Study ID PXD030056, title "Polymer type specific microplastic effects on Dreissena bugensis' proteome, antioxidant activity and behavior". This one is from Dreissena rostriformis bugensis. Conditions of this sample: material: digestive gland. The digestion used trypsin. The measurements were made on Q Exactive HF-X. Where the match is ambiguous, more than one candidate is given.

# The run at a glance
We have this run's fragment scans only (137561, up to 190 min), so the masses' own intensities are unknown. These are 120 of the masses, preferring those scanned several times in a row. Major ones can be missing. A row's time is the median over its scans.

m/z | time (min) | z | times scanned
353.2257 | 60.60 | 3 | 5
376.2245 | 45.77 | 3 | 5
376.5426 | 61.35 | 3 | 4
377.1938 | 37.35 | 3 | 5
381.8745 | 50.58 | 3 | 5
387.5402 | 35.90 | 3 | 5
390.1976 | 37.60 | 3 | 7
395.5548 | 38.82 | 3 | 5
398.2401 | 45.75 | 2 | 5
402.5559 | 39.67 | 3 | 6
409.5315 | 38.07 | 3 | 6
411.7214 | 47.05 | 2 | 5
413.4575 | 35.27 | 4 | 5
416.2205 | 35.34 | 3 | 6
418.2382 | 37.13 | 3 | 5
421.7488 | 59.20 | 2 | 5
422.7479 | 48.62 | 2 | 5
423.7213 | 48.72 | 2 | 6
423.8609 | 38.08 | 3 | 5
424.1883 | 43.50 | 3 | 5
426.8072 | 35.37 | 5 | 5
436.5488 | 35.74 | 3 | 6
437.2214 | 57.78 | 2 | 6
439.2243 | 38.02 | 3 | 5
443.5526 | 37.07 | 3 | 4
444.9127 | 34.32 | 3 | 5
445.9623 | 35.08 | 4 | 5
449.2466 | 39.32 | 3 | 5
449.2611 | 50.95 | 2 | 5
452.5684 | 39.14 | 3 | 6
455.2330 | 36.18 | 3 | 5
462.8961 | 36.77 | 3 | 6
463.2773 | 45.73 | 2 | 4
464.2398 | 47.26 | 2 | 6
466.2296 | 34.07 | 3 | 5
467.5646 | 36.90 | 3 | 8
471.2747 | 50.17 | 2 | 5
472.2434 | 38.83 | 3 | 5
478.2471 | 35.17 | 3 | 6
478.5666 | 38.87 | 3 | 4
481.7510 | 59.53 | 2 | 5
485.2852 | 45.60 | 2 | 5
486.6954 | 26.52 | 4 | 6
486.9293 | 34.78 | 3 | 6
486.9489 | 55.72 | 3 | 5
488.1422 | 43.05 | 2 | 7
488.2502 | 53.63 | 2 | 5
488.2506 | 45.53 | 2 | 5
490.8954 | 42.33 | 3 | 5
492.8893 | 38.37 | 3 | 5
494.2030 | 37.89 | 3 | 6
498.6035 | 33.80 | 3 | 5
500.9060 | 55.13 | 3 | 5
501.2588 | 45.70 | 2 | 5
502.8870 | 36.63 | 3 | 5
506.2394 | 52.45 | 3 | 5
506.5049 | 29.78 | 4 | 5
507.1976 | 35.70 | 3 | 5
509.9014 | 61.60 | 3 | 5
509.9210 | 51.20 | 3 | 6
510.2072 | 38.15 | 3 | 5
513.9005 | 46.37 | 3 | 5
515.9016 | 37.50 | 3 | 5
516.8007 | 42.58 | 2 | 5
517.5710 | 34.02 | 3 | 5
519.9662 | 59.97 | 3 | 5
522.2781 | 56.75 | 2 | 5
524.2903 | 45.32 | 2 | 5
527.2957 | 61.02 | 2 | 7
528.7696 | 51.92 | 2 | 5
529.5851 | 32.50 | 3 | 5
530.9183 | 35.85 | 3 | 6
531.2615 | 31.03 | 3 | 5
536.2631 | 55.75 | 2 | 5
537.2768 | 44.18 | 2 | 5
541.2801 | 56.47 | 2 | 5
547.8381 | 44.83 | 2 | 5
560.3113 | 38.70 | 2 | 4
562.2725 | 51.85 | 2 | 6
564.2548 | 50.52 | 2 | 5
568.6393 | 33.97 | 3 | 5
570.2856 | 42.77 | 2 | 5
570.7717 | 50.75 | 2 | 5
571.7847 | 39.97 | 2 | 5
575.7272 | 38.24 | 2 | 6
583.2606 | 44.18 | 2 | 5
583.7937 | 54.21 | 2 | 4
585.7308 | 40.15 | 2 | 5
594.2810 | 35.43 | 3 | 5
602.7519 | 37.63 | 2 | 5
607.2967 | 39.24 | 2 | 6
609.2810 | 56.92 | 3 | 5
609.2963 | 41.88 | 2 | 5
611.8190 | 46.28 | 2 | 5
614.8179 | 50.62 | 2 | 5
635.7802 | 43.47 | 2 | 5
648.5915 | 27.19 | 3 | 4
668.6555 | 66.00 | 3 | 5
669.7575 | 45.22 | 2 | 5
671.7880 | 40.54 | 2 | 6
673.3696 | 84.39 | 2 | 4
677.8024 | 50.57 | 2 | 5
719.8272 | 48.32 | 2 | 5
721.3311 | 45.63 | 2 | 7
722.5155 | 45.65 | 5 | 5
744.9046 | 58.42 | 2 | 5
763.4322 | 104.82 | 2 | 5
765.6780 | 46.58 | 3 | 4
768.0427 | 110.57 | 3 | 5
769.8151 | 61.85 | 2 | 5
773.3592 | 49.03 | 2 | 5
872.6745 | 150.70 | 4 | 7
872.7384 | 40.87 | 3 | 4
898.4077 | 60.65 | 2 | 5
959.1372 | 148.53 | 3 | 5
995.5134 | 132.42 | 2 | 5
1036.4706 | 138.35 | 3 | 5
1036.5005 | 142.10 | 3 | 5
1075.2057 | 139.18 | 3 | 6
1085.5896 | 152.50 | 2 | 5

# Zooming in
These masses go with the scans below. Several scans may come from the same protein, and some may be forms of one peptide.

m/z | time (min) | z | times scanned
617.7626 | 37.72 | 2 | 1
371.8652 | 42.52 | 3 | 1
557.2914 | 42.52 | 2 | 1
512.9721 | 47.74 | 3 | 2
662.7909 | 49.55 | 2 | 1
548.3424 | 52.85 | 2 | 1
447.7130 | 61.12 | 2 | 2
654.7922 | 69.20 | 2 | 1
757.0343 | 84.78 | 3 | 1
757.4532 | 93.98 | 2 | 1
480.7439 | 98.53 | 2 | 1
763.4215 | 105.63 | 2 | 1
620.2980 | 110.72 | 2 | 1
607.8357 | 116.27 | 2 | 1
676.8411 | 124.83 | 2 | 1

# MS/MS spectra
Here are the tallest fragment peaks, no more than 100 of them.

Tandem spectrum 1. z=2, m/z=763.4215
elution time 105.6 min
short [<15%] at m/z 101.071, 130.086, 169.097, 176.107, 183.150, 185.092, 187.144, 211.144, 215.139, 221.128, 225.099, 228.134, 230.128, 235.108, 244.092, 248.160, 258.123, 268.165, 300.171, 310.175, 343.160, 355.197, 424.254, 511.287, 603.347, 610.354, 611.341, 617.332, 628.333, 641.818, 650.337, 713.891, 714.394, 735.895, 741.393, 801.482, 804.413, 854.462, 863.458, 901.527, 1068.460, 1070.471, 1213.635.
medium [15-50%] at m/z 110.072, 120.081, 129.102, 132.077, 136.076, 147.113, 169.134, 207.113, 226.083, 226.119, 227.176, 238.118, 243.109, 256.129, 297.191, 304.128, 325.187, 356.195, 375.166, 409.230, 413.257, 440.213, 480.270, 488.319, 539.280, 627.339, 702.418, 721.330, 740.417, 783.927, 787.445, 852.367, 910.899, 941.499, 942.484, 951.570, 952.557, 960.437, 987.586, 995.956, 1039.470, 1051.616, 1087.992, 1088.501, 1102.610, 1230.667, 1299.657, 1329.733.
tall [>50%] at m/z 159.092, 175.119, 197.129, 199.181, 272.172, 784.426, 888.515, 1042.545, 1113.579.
Hits:
1. LLWATSNLFAHPR [90%]
From: Xylose isomerase (DPMN_174954, A0A9D4E4B6, Dreissena polymorpha)
What each peak is:
159.092 → immonium W
1113.579 → y10+
1042.545 → y9+
272.172 → y2+
199.181 → a2+
175.119 → y1+
941.499 → y8+
120.081 → immonium F
1299.657 → y11+
627.339 → y5+
110.072 → immonium H
227.176 → b2+
409.230 → y3+
480.270 → y4+
413.257 → b3+
740.417 → y6+
641.818 → y11-NH3++
854.462 → y7+
650.337 → y11++
Probably mixed in: VPVQDVSVVDLTVR [z=2] - b2+ 197.129, b4+ 424.254, y4+ 488.319, b5+ 539.280, y5+ 603.347, y6+ 702.418, y7+ 801.482, y8+ 888.515, y9+ 987.586, y10+ 1102.610, y11+ 1230.667, y12+ 1329.733

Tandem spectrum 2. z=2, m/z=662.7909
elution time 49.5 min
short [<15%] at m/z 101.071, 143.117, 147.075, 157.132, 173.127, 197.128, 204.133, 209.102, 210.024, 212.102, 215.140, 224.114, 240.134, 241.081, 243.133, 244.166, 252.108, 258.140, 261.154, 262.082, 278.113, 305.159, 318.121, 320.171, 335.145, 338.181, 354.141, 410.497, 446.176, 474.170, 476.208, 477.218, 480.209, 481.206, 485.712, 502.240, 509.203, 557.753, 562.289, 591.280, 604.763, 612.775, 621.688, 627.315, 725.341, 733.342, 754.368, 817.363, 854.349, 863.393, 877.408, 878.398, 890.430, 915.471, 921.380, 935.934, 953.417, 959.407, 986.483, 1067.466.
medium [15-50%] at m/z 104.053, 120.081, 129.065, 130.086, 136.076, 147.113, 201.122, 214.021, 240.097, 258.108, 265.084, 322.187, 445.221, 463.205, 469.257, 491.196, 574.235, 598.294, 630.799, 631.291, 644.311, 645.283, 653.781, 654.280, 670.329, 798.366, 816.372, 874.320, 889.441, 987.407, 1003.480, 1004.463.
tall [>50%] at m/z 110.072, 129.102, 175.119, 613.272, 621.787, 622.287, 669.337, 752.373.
Hits:
1. EQNHM(+15.99)AEFFR [99%]
From: Xylose isomerase (DPMN_174954, A0A9D4E4B6, Dreissena polymorpha)
What each peak is:
752.373 → y6-CH4SO+
175.119 → y1+
669.337 → y5+
110.072 → immonium H
469.257 → y3+
445.221 → y7-CH4SO++
120.081 → immonium F
816.372 → y6+
491.196 → b4-H2O+
240.097 → b2-H2O+
654.280 → precursor-NH3++
104.053 → immonium M
653.781 → precursor-H2O++
258.108 → b2+
598.294 → y4+
798.366 → y6-H2O+
322.187 → y2+
509.203 → b4+
1067.466 → y8+
953.417 → y7+
101.071 → immonium Q
477.218 → y7++
305.159 → y2-NH3+
241.081 → b2-NH3+
354.141 → b3-H2O+

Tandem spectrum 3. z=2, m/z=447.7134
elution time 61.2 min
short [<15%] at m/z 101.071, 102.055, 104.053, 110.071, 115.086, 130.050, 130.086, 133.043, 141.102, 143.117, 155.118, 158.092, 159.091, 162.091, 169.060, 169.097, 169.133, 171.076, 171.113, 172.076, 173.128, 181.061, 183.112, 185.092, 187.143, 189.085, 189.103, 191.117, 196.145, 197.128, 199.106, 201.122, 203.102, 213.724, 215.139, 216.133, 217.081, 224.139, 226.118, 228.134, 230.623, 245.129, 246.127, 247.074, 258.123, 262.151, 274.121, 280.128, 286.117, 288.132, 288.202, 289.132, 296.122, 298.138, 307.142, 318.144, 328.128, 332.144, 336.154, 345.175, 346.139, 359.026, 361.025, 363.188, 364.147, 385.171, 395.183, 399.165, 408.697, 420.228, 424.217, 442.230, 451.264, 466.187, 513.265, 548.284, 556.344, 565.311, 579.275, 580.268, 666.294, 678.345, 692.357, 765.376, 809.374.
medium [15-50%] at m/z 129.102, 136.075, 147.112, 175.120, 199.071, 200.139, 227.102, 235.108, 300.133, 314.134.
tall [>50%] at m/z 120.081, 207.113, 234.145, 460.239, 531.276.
Hits:
1. (+42.01)-SSFAPESK [99%]
From: Xylose isomerase (DPMN_174954, A0A9D4E4B6, Dreissena polymorpha)
What each peak is:
120.081 → immonium F
460.239 → y4+
531.276 → y5+
207.113 → int. SF-CO
234.145 → y2+
129.102 → y1-H2O+
199.071 → b2-H2O+
227.102 → int. PE
147.112 → y1+
235.108 → int. SF
314.134 → int. PES
130.086 → y1-NH3+
216.133 → y2-H2O+
345.175 → y3-H2O+
678.345 → y6+
513.265 → y5-H2O+
102.055 → a1+
346.139 → b3-H2O+
169.097 → int. AP
442.230 → y4-H2O+
199.106 → int. PE-CO
141.102 → int. AP-CO
130.050 → b1+
298.138 → int. APE
363.188 → y3+
385.171 → int. APES
217.081 → b2+
230.623 → y4++
765.376 → y7+
364.147 → b3+
280.128 → int. APE-H2O
296.122 → int. PES-H2O
336.154 → a3+
189.085 → a2+

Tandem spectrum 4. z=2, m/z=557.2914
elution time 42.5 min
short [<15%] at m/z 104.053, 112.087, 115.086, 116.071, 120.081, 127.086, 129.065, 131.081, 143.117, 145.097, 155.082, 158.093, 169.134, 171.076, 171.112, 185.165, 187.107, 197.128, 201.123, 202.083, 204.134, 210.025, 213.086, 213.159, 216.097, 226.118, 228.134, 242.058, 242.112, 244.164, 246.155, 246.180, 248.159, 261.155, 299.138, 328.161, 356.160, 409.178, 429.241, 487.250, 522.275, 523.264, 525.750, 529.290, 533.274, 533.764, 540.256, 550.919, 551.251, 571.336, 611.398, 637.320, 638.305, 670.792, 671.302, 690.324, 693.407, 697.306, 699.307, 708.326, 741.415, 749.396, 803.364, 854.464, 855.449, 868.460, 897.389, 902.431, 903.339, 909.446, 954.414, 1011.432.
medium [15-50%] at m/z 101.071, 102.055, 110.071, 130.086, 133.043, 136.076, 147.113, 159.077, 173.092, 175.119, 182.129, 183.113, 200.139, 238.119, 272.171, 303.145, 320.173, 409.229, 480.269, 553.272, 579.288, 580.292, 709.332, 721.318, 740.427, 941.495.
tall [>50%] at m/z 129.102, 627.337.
Against scan 1, this peptide measures about 412.26 Da lighter. The peaks in common include that scan's y1+, y2+, y3+, y4+, y5+, y6+, y7+ and y8+.
Hits:
1. ATSNLFAHPR [99%]
From: Xylose isomerase (DPMN_174954, A0A9D4E4B6, Dreissena polymorpha)
What each peak is:
627.337 → y5+
272.171 → y2+
110.071 → immonium H
175.119 → y1+
480.269 → y4+
941.495 → y8+
173.092 → b2+
740.427 → y6+
409.229 → y3+
120.081 → immonium F
145.097 → a2+
155.082 → b2-H2O+
854.464 → y7+
158.093 → y1-NH3+
487.250 → b5+
112.087 → immonium R-NH3
356.160 → b4-H2O+
242.112 → b3-H2O+

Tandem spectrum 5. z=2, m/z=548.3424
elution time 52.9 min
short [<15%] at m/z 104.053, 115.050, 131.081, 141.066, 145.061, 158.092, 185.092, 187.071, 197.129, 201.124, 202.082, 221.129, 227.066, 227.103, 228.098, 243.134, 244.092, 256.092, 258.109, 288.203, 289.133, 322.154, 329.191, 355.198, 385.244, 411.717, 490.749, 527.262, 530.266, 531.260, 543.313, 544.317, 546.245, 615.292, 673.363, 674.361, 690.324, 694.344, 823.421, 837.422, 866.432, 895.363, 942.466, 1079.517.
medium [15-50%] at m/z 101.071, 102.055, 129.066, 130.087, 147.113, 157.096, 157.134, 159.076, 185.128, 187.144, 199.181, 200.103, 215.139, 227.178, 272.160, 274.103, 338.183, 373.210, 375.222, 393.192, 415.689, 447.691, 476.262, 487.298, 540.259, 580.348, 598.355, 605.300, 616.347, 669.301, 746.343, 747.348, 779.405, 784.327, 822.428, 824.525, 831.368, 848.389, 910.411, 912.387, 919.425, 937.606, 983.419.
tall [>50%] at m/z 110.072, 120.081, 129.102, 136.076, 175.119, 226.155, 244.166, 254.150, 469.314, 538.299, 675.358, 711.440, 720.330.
Hits:
1. GTLLIEPKPK [99%]
From: Xylose isomerase (DPMN_174954, A0A9D4E4B6, Dreissena polymorpha)
What each peak is:
254.150 → b3-H2O+
226.155 → y2-H2O+
129.102 → y1-H2O+
469.314 → y4+
711.440 → y6+
244.166 → y2+
824.525 → y7+
147.113 → y1+
272.160 → b3+
102.055 → immonium E
598.355 → y5+
580.348 → y5-H2O+
130.087 → y1-NH3+
159.076 → b2+
937.606 → y8+
385.244 → b4+
355.198 → int. EPK
131.081 → a2+
141.066 → b2-H2O+

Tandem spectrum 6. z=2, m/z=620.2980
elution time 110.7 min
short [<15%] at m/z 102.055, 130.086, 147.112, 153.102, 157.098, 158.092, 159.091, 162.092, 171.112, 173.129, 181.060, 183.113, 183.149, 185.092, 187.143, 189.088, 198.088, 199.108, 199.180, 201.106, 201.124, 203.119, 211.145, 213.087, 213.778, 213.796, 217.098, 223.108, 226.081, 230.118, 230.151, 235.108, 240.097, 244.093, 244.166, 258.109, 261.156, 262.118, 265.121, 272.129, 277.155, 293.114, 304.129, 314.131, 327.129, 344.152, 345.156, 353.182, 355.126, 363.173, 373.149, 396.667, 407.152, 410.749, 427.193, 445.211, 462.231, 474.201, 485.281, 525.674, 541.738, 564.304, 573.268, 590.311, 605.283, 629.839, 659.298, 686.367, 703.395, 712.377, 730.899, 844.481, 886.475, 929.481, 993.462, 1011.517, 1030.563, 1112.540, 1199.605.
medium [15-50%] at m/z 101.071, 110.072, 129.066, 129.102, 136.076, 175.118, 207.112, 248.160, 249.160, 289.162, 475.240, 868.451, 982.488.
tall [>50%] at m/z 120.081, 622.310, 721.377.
Hits:
1. GAENFVFWGGR [99%]
From: Xylose isomerase (DPMN_174954, A0A9D4E4B6, Dreissena polymorpha)
What each peak is:
120.081 → immonium F
622.310 → y5+
721.377 → y6+
475.240 → y4+
868.451 → y7+
129.066 → b2+
982.488 → y8+
289.162 → y3+
101.071 → a2+
175.118 → y1+
102.055 → immonium E
159.091 → immonium W
240.097 → b3-H2O+
605.283 → y5-NH3+
355.126 → b4-NH3+
258.109 → b3+
158.092 → y1-NH3+

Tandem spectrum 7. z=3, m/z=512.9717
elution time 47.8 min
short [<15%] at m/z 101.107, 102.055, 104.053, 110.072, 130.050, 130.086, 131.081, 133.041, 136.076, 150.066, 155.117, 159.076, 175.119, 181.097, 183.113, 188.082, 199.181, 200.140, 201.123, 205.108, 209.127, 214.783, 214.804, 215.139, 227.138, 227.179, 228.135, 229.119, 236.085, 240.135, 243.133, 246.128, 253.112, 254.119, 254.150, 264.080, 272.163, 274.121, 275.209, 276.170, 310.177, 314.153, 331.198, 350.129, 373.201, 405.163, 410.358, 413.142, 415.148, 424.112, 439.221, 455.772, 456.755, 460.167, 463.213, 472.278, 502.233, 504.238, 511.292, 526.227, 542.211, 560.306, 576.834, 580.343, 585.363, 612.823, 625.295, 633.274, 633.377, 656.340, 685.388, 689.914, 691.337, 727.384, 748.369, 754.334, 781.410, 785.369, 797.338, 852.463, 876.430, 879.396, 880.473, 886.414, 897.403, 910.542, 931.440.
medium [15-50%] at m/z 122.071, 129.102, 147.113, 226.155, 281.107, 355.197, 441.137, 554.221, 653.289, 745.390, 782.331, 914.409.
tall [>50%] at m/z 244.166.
Relative to scan 5, the neutral mass is about 441.22 Da heavier. The peaks in common include that scan's b2+, b3+ and y1+. Moved by the same mass: that scan's y2+ to 685.388 (y6+ here), y4+ to 910.542 (y8+ here).
Hits:
1. GTLLIEPKPKEPSK [55%]
2. GTLLIEPKPKESPK [15%]
The peaks leave doubt about the order of one residue pair.
From: Xylose isomerase (DPMN_174954, A0A9D4E4B6, Dreissena polymorpha), if the peptide is right
What each peak is, taking the likeliest candidate:
244.166 → a3+
129.102 → y1-H2O+
355.197 → int. EPK
147.113 → y1+
685.388 → y6+
130.086 → y1-NH3+
254.150 → b3-H2O+
102.055 → immonium E
910.542 → y8+
511.292 → y9-H2O++
455.772 → y8++
331.198 → y3+
633.377 → y11++
131.081 → a2+
576.834 → y10++
159.076 → b2+
101.107 → immonium K
580.343 → int. PKPKE
689.914 → y12++
272.163 → b3+

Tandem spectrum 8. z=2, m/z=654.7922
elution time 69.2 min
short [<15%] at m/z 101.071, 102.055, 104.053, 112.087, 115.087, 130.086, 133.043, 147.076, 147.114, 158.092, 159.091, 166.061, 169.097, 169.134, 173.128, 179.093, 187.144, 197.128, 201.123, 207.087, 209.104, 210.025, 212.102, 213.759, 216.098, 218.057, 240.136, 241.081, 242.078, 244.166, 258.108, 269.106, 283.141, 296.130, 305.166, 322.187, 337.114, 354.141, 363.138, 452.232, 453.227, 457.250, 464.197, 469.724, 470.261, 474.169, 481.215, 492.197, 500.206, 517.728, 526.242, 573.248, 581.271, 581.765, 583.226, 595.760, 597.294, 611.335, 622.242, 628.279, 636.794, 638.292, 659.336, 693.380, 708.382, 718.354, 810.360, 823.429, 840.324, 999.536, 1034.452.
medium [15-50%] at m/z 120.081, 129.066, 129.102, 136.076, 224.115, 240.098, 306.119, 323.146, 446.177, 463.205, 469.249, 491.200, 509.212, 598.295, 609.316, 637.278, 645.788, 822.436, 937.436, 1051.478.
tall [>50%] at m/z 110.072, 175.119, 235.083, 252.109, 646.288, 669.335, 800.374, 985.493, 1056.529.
Compared with scan 2, the neutral mass is about 16.00 Da lighter. The peaks in common include that scan's b2+, b4+, y1+, y2+, y4+ and y5+. Moved by the same mass: that scan's y6+ to 800.374, y7+ to 937.436, y8+ to 1051.478.
Hits:
1. EQNHMAEFFR [99%]
From: Xylose isomerase (DPMN_174954, A0A9D4E4B6, Dreissena polymorpha)
What each peak is:
800.374 → y6+
669.335 → y5+
110.072 → immonium H
646.288 → precursor-H2O++ M+1
175.119 → y1+
645.788 → precursor-H2O++
937.436 → y7+
120.081 → immonium F
1051.478 → y8+
240.098 → b2-H2O+
598.295 → y4+
491.200 → b4-H2O+
509.212 → b4+
102.055 → a1+
581.765 → y9-NH3++
526.242 → y8++
158.092 → y1-NH3+
258.108 → b2+
322.187 → y2+
581.271 → y4-NH3+
104.053 → immonium M
517.728 → y8-NH3++
481.215 → a4+
622.242 → b5-H2O+
354.141 → b3-H2O+
241.081 → b2-NH3+
101.071 → immonium Q
452.232 → y3-NH3+
269.106 → int. HM
1034.452 → y8-NH3+
112.087 → immonium R-NH3
840.324 → b7+
Probably mixed in: NHAYNVGVMFR [z=2] - b2+ 252.109, b3+ 323.146, y3+ 453.227, y5+ 609.316, y6+ 708.382, y8+ 985.493, y9+ 1056.529

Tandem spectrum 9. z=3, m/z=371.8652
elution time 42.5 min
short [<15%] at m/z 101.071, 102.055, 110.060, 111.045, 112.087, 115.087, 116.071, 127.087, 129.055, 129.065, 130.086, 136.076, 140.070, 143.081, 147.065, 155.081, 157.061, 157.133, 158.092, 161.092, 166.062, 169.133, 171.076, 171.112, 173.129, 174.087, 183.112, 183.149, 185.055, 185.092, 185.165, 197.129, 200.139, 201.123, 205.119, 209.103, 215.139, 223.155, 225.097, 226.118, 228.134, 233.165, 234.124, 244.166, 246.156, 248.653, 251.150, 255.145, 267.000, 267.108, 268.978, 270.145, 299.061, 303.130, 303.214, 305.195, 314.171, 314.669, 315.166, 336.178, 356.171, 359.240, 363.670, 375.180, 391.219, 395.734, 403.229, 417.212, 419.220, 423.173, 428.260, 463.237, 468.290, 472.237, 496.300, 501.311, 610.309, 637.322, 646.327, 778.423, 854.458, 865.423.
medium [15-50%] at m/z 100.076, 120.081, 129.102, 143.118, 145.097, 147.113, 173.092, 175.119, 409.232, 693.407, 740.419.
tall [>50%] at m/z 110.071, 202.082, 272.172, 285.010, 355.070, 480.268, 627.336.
Same neutral mass as scan 4, in a different charge state and at about the same time. The peaks in common include that scan's b2+, y1+, y2+, y3+, y4+, y5+, y6+ and y7+.
Hits:
1. ATSNLFAHPR [99%]
From: Xylose isomerase (DPMN_174954, A0A9D4E4B6, Dreissena polymorpha)
What each peak is:
627.336 → y5+
480.268 → y4+
272.172 → y2+
110.071 → immonium H
175.119 → y1+
120.081 → immonium F
145.097 → a2+
740.419 → y6+
409.232 → y3+
173.092 → b2+
315.166 → int. SNL
255.145 → y2-NH3+
155.081 → b2-H2O+
356.171 → int. FAH
314.171 → y5++
205.119 → y3++
854.458 → y7+
112.087 → immonium R-NH3
158.092 → y1-NH3+
610.309 → y5-NH3+
463.237 → y4-NH3+
391.219 → y3-H2O+
303.130 → int. TSN
419.220 → y7-NH3++

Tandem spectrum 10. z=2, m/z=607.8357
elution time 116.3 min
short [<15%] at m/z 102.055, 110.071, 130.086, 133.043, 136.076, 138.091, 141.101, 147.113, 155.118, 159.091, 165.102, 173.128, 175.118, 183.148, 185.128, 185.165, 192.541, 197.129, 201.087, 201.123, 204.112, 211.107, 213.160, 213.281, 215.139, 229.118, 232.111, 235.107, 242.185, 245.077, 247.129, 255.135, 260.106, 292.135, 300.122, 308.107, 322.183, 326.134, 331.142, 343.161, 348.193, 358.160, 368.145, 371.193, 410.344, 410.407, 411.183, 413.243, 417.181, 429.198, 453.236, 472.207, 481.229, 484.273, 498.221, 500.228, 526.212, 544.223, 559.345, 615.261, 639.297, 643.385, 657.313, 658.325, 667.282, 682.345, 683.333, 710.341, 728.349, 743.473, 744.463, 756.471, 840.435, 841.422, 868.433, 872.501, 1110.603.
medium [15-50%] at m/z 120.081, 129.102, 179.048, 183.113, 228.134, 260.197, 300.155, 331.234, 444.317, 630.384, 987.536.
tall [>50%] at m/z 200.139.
Hits:
1. NLDEIADLALK [99%]
From: Xylose isomerase (DPMN_174954, A0A9D4E4B6, Dreissena polymorpha)
What each peak is:
200.139 → a2+
987.536 → y9+
228.134 → b2+
630.384 → y6+
444.317 → y4+
129.102 → y1-H2O+
300.155 → int. IAD
260.197 → y2+
331.234 → y3+
147.113 → y1+
743.473 → y7+
872.501 → y8+
371.193 → int. ADLA
343.161 → b3+
201.123 → int. LD-CO
245.077 → int. DE
358.160 → int. LDE
211.107 → b2-NH3+
429.198 → int. DEIA
559.345 → y5+
229.118 → int. LD
185.128 → int. IA
472.207 → b4+
130.086 → y1-NH3+
326.134 → b3-NH3+
639.297 → b6-NH3+
242.185 → y2-H2O+
102.055 → immonium E

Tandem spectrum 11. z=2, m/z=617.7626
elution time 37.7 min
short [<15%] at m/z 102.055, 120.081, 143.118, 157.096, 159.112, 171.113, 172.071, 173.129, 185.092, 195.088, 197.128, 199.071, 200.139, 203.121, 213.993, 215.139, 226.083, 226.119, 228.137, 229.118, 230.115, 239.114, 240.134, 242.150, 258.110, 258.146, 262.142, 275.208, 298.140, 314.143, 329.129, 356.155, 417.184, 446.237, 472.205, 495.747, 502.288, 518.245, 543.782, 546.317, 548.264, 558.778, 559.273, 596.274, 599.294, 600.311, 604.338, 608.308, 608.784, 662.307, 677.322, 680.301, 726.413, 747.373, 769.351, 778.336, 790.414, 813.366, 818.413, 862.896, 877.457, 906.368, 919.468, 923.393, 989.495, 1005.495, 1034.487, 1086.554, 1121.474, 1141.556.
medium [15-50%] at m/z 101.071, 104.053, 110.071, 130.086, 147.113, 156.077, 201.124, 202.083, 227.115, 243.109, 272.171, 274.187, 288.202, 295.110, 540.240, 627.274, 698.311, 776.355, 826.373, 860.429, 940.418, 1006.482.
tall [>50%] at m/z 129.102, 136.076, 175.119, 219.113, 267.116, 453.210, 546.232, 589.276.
Hits:
1. YMNGAASSPEAH [99%]
From: Xylose isomerase (DPMN_174954, A0A9D4E4B6, Dreissena polymorpha)
What each peak is:
136.076 → immonium Y
267.116 → a2+
453.210 → y4+
156.077 → y1+
110.071 → immonium H
698.311 → y7+
540.240 → y5+
627.274 → y6+
227.115 → y2+
826.373 → y9+
940.418 → y10+
295.110 → b2+
243.109 → int. NGA
104.053 → immonium M
298.140 → int. PEA
102.055 → immonium E
314.143 → y6++
769.351 → y8+
356.155 → y3+
923.393 → y10-NH3+
230.115 → int. AAS
680.301 → y7-H2O+

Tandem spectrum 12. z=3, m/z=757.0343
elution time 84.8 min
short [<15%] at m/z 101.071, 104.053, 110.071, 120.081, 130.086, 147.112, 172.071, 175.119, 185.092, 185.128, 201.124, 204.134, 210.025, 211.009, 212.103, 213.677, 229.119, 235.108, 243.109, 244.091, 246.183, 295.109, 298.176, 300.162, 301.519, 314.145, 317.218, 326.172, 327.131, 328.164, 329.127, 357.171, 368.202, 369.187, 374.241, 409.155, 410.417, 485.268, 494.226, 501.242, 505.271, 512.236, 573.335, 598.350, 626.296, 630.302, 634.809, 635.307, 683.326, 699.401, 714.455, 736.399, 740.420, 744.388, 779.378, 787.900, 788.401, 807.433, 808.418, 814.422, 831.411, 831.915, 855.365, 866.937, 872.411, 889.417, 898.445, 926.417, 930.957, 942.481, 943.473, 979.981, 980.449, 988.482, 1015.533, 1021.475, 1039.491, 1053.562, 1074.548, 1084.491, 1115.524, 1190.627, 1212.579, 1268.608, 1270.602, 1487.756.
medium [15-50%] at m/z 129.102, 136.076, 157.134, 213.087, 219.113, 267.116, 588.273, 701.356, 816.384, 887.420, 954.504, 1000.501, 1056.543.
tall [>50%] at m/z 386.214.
Relative to scan 11, the neutral mass is about 1034.57 Da heavier. Shared peaks include scan 11's b2+. Moved by the same mass, divided by the ion's charge: that scan's y1+ to 1190.627 (y11+ here), y4+ to 1487.756 (y14+ here), y6++ to 831.411 (y16++ here).
Hits:
1. YMNGAASSPEAHVFAYGAAQVK [90%]
From: Xylose isomerase (DPMN_174954, A0A9D4E4B6, Dreissena polymorpha)
What each peak is:
136.076 → immonium Y
267.116 → a2+
129.102 → y1-H2O+
954.504 → y9+
243.109 → int. NGA
744.388 → y14++
147.112 → y1+
1053.562 → y10+
866.937 → y17++
110.071 → immonium H
295.109 → b2+
788.401 → y15++ M+1
831.915 → y16++ M+1
1190.627 → y11+
736.399 → y7+
807.433 → y8+
120.081 → immonium F
1487.756 → y14+
831.411 → y16++
101.071 → immonium Q
314.145 → int. NGAA
787.900 → y15++
104.053 → immonium M
130.086 → y1-NH3+
246.183 → y2+
573.335 → y6+
930.957 → y19++
779.378 → y15-NH3++
409.155 → b3+
374.241 → y3+

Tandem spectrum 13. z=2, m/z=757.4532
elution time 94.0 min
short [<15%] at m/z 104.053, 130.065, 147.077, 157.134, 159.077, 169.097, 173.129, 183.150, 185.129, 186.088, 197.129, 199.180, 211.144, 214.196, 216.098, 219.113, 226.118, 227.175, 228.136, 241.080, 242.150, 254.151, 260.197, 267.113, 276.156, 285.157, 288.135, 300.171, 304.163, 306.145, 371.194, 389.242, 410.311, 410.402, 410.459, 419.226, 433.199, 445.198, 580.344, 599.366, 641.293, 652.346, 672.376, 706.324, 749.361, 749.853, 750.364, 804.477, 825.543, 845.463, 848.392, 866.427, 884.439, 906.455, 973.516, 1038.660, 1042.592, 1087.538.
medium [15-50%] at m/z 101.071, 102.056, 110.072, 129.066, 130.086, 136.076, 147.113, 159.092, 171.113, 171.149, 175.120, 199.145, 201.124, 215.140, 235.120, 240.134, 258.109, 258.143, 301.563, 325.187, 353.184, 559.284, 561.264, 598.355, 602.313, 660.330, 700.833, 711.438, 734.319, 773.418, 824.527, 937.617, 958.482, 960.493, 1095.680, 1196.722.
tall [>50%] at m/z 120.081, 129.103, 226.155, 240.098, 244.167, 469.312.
Against scan 5, this peptide measures about 418.22 Da heavier. The peaks in common include scan 5's y1+, y2+, y4+, y5+, y6+, y7+ and y8+.
Hits:
1. IGFTGTLLIEPKPK [99%]
From: Xylose isomerase (DPMN_174954, A0A9D4E4B6, Dreissena polymorpha)
What each peak is:
120.081 → immonium F
129.103 → y1-H2O+
244.167 → y2+
226.155 → y2-H2O+
469.312 → y4+
1095.680 → y10+
711.438 → y6+
147.113 → y1+
824.527 → y7+
598.355 → y5+
937.617 → y8+
171.113 → b2+
102.056 → immonium E
130.086 → y1-NH3+
1196.722 → y11+
559.284 → b6-H2O+
672.376 → b7-H2O+
580.344 → y5-H2O+
306.145 → int. GFT
1038.660 → y9+
300.171 → b3-H2O+
288.135 → int. GFT-H2O
419.226 → b4+

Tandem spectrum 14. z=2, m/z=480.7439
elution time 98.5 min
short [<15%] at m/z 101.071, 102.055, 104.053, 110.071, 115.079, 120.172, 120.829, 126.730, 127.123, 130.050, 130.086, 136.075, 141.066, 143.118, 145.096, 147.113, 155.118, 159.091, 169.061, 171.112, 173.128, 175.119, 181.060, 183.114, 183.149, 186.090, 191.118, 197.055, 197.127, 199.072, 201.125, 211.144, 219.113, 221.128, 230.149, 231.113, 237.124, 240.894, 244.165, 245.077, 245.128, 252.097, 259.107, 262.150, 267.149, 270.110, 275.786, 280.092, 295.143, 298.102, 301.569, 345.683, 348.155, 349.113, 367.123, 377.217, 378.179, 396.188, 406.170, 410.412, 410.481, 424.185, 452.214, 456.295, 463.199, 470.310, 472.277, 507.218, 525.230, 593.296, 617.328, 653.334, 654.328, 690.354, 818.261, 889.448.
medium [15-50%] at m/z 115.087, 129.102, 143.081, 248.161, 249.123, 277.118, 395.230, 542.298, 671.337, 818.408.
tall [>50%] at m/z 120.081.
Hits:
1. AAFEFFTK [99%]
From: Xylose isomerase (DPMN_174954, A0A9D4E4B6, Dreissena polymorpha)
What each peak is:
120.081 → immonium F
115.087 → a2+
277.118 → int. FE
542.298 → y4+
248.161 → y2+
818.408 → y6+
671.337 → y5+
143.081 → b2+
249.123 → int. FT
395.230 → y3+
129.102 → y1-H2O+
424.185 → int. FEF
147.113 → y1+
653.334 → y5-H2O+
191.118 → int. AF-CO
102.055 → immonium E
130.086 → y1-NH3+
267.149 → int. FF-CO
295.143 → int. FF
889.448 → y7+
219.113 → int. AF
230.149 → y2-H2O+
221.128 → int. FT-CO
348.155 → int. AFE
377.217 → y3-H2O+
259.107 → int. FE-H2O
231.113 → int. FT-H2O

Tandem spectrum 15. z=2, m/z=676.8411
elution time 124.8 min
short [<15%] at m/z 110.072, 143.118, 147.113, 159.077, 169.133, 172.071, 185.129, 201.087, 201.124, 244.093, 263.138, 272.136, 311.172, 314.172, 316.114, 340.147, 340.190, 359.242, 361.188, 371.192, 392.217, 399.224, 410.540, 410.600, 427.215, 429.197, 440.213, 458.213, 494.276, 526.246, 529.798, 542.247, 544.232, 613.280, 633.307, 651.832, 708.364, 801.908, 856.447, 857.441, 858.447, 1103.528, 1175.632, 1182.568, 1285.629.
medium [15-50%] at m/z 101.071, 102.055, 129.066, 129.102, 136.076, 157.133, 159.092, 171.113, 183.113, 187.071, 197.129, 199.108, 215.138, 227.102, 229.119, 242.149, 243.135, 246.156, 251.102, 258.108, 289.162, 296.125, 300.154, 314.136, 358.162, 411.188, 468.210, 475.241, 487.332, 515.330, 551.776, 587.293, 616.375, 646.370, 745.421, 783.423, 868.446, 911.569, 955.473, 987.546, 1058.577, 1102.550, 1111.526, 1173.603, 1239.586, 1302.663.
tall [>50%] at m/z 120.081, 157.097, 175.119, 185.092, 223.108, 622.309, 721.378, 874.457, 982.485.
Compared with scan 6, this peptide measures about 113.09 Da heavier. Shared peaks include scan 6's y1+, y3+, y4+, y5+, y6+, y7+ and y8+. Moved by the same mass: that scan's b2+ to 242.149 (b3+ here), b3+ to 371.192 (b4+ here).
Hits:
1. LGAENFVFWGGR [99%]
From: Xylose isomerase (DPMN_174954, A0A9D4E4B6, Dreissena polymorpha)
What each peak is:
622.309 → y5+
721.378 → y6+
982.485 → y8+
120.081 → immonium F
175.119 → y1+
171.113 → b2+
868.446 → y7+
475.241 → y4+
289.162 → y3+
102.055 → immonium E
242.149 → b3+
1111.526 → y9+
1239.586 → y11+
468.210 → b5-NH3+
159.092 → immonium W
258.108 → int. GAE
143.118 → a2+
371.192 → b4+
458.213 → y4-NH3+
1103.528 → b10-H2O+
1182.568 → y10+
272.136 → y3-NH3+
361.188 → y6++

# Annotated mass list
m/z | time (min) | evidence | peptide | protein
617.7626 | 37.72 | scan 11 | YMNGAASSPEAH | Xylose isomerase (A0A9D4E4B6)
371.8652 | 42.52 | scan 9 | ATSNLFAHPR | Xylose isomerase (A0A9D4E4B6)
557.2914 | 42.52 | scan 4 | ATSNLFAHPR | Xylose isomerase (A0A9D4E4B6)
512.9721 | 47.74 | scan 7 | GTLLIEPKPKEPSK (uncertain) | Xylose isomerase (A0A9D4E4B6), if the peptide is right
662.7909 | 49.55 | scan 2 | EQNHM(+15.99)AEFFR | Xylose isomerase (A0A9D4E4B6)
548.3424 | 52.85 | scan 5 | GTLLIEPKPK | Xylose isomerase (A0A9D4E4B6)
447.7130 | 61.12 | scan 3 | (+42.01)-SSFAPESK | Xylose isomerase (A0A9D4E4B6)
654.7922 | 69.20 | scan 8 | EQNHMAEFFR | Xylose isomerase (A0A9D4E4B6)
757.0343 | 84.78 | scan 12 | YMNGAASSPEAHVFAYGAAQVK | Xylose isomerase (A0A9D4E4B6)
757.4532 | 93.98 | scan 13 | IGFTGTLLIEPKPK | Xylose isomerase (A0A9D4E4B6)
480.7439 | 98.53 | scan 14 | AAFEFFTK | Xylose isomerase (A0A9D4E4B6)
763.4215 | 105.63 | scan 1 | LLWATSNLFAHPR | Xylose isomerase (A0A9D4E4B6)
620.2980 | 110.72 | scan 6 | GAENFVFWGGR | Xylose isomerase (A0A9D4E4B6)
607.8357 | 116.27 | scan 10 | NLDEIADLALK | Xylose isomerase (A0A9D4E4B6)
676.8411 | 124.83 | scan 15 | LGAENFVFWGGR | Xylose isomerase (A0A9D4E4B6)

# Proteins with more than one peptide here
- Scans 1, 2, 3, 4, 5, 6, 8, 9, 10, 11, 12, 13, 14 and 15: 12 peptides of Xylose isomerase (DPMN_174954, A0A9D4E4B6, Dreissena polymorpha). These scans cover residues 2-9, 110-117, 143-153, 162-196, 205-216, 230-239 and 248-261 of its 301 residues. Scan 7 may belong here too.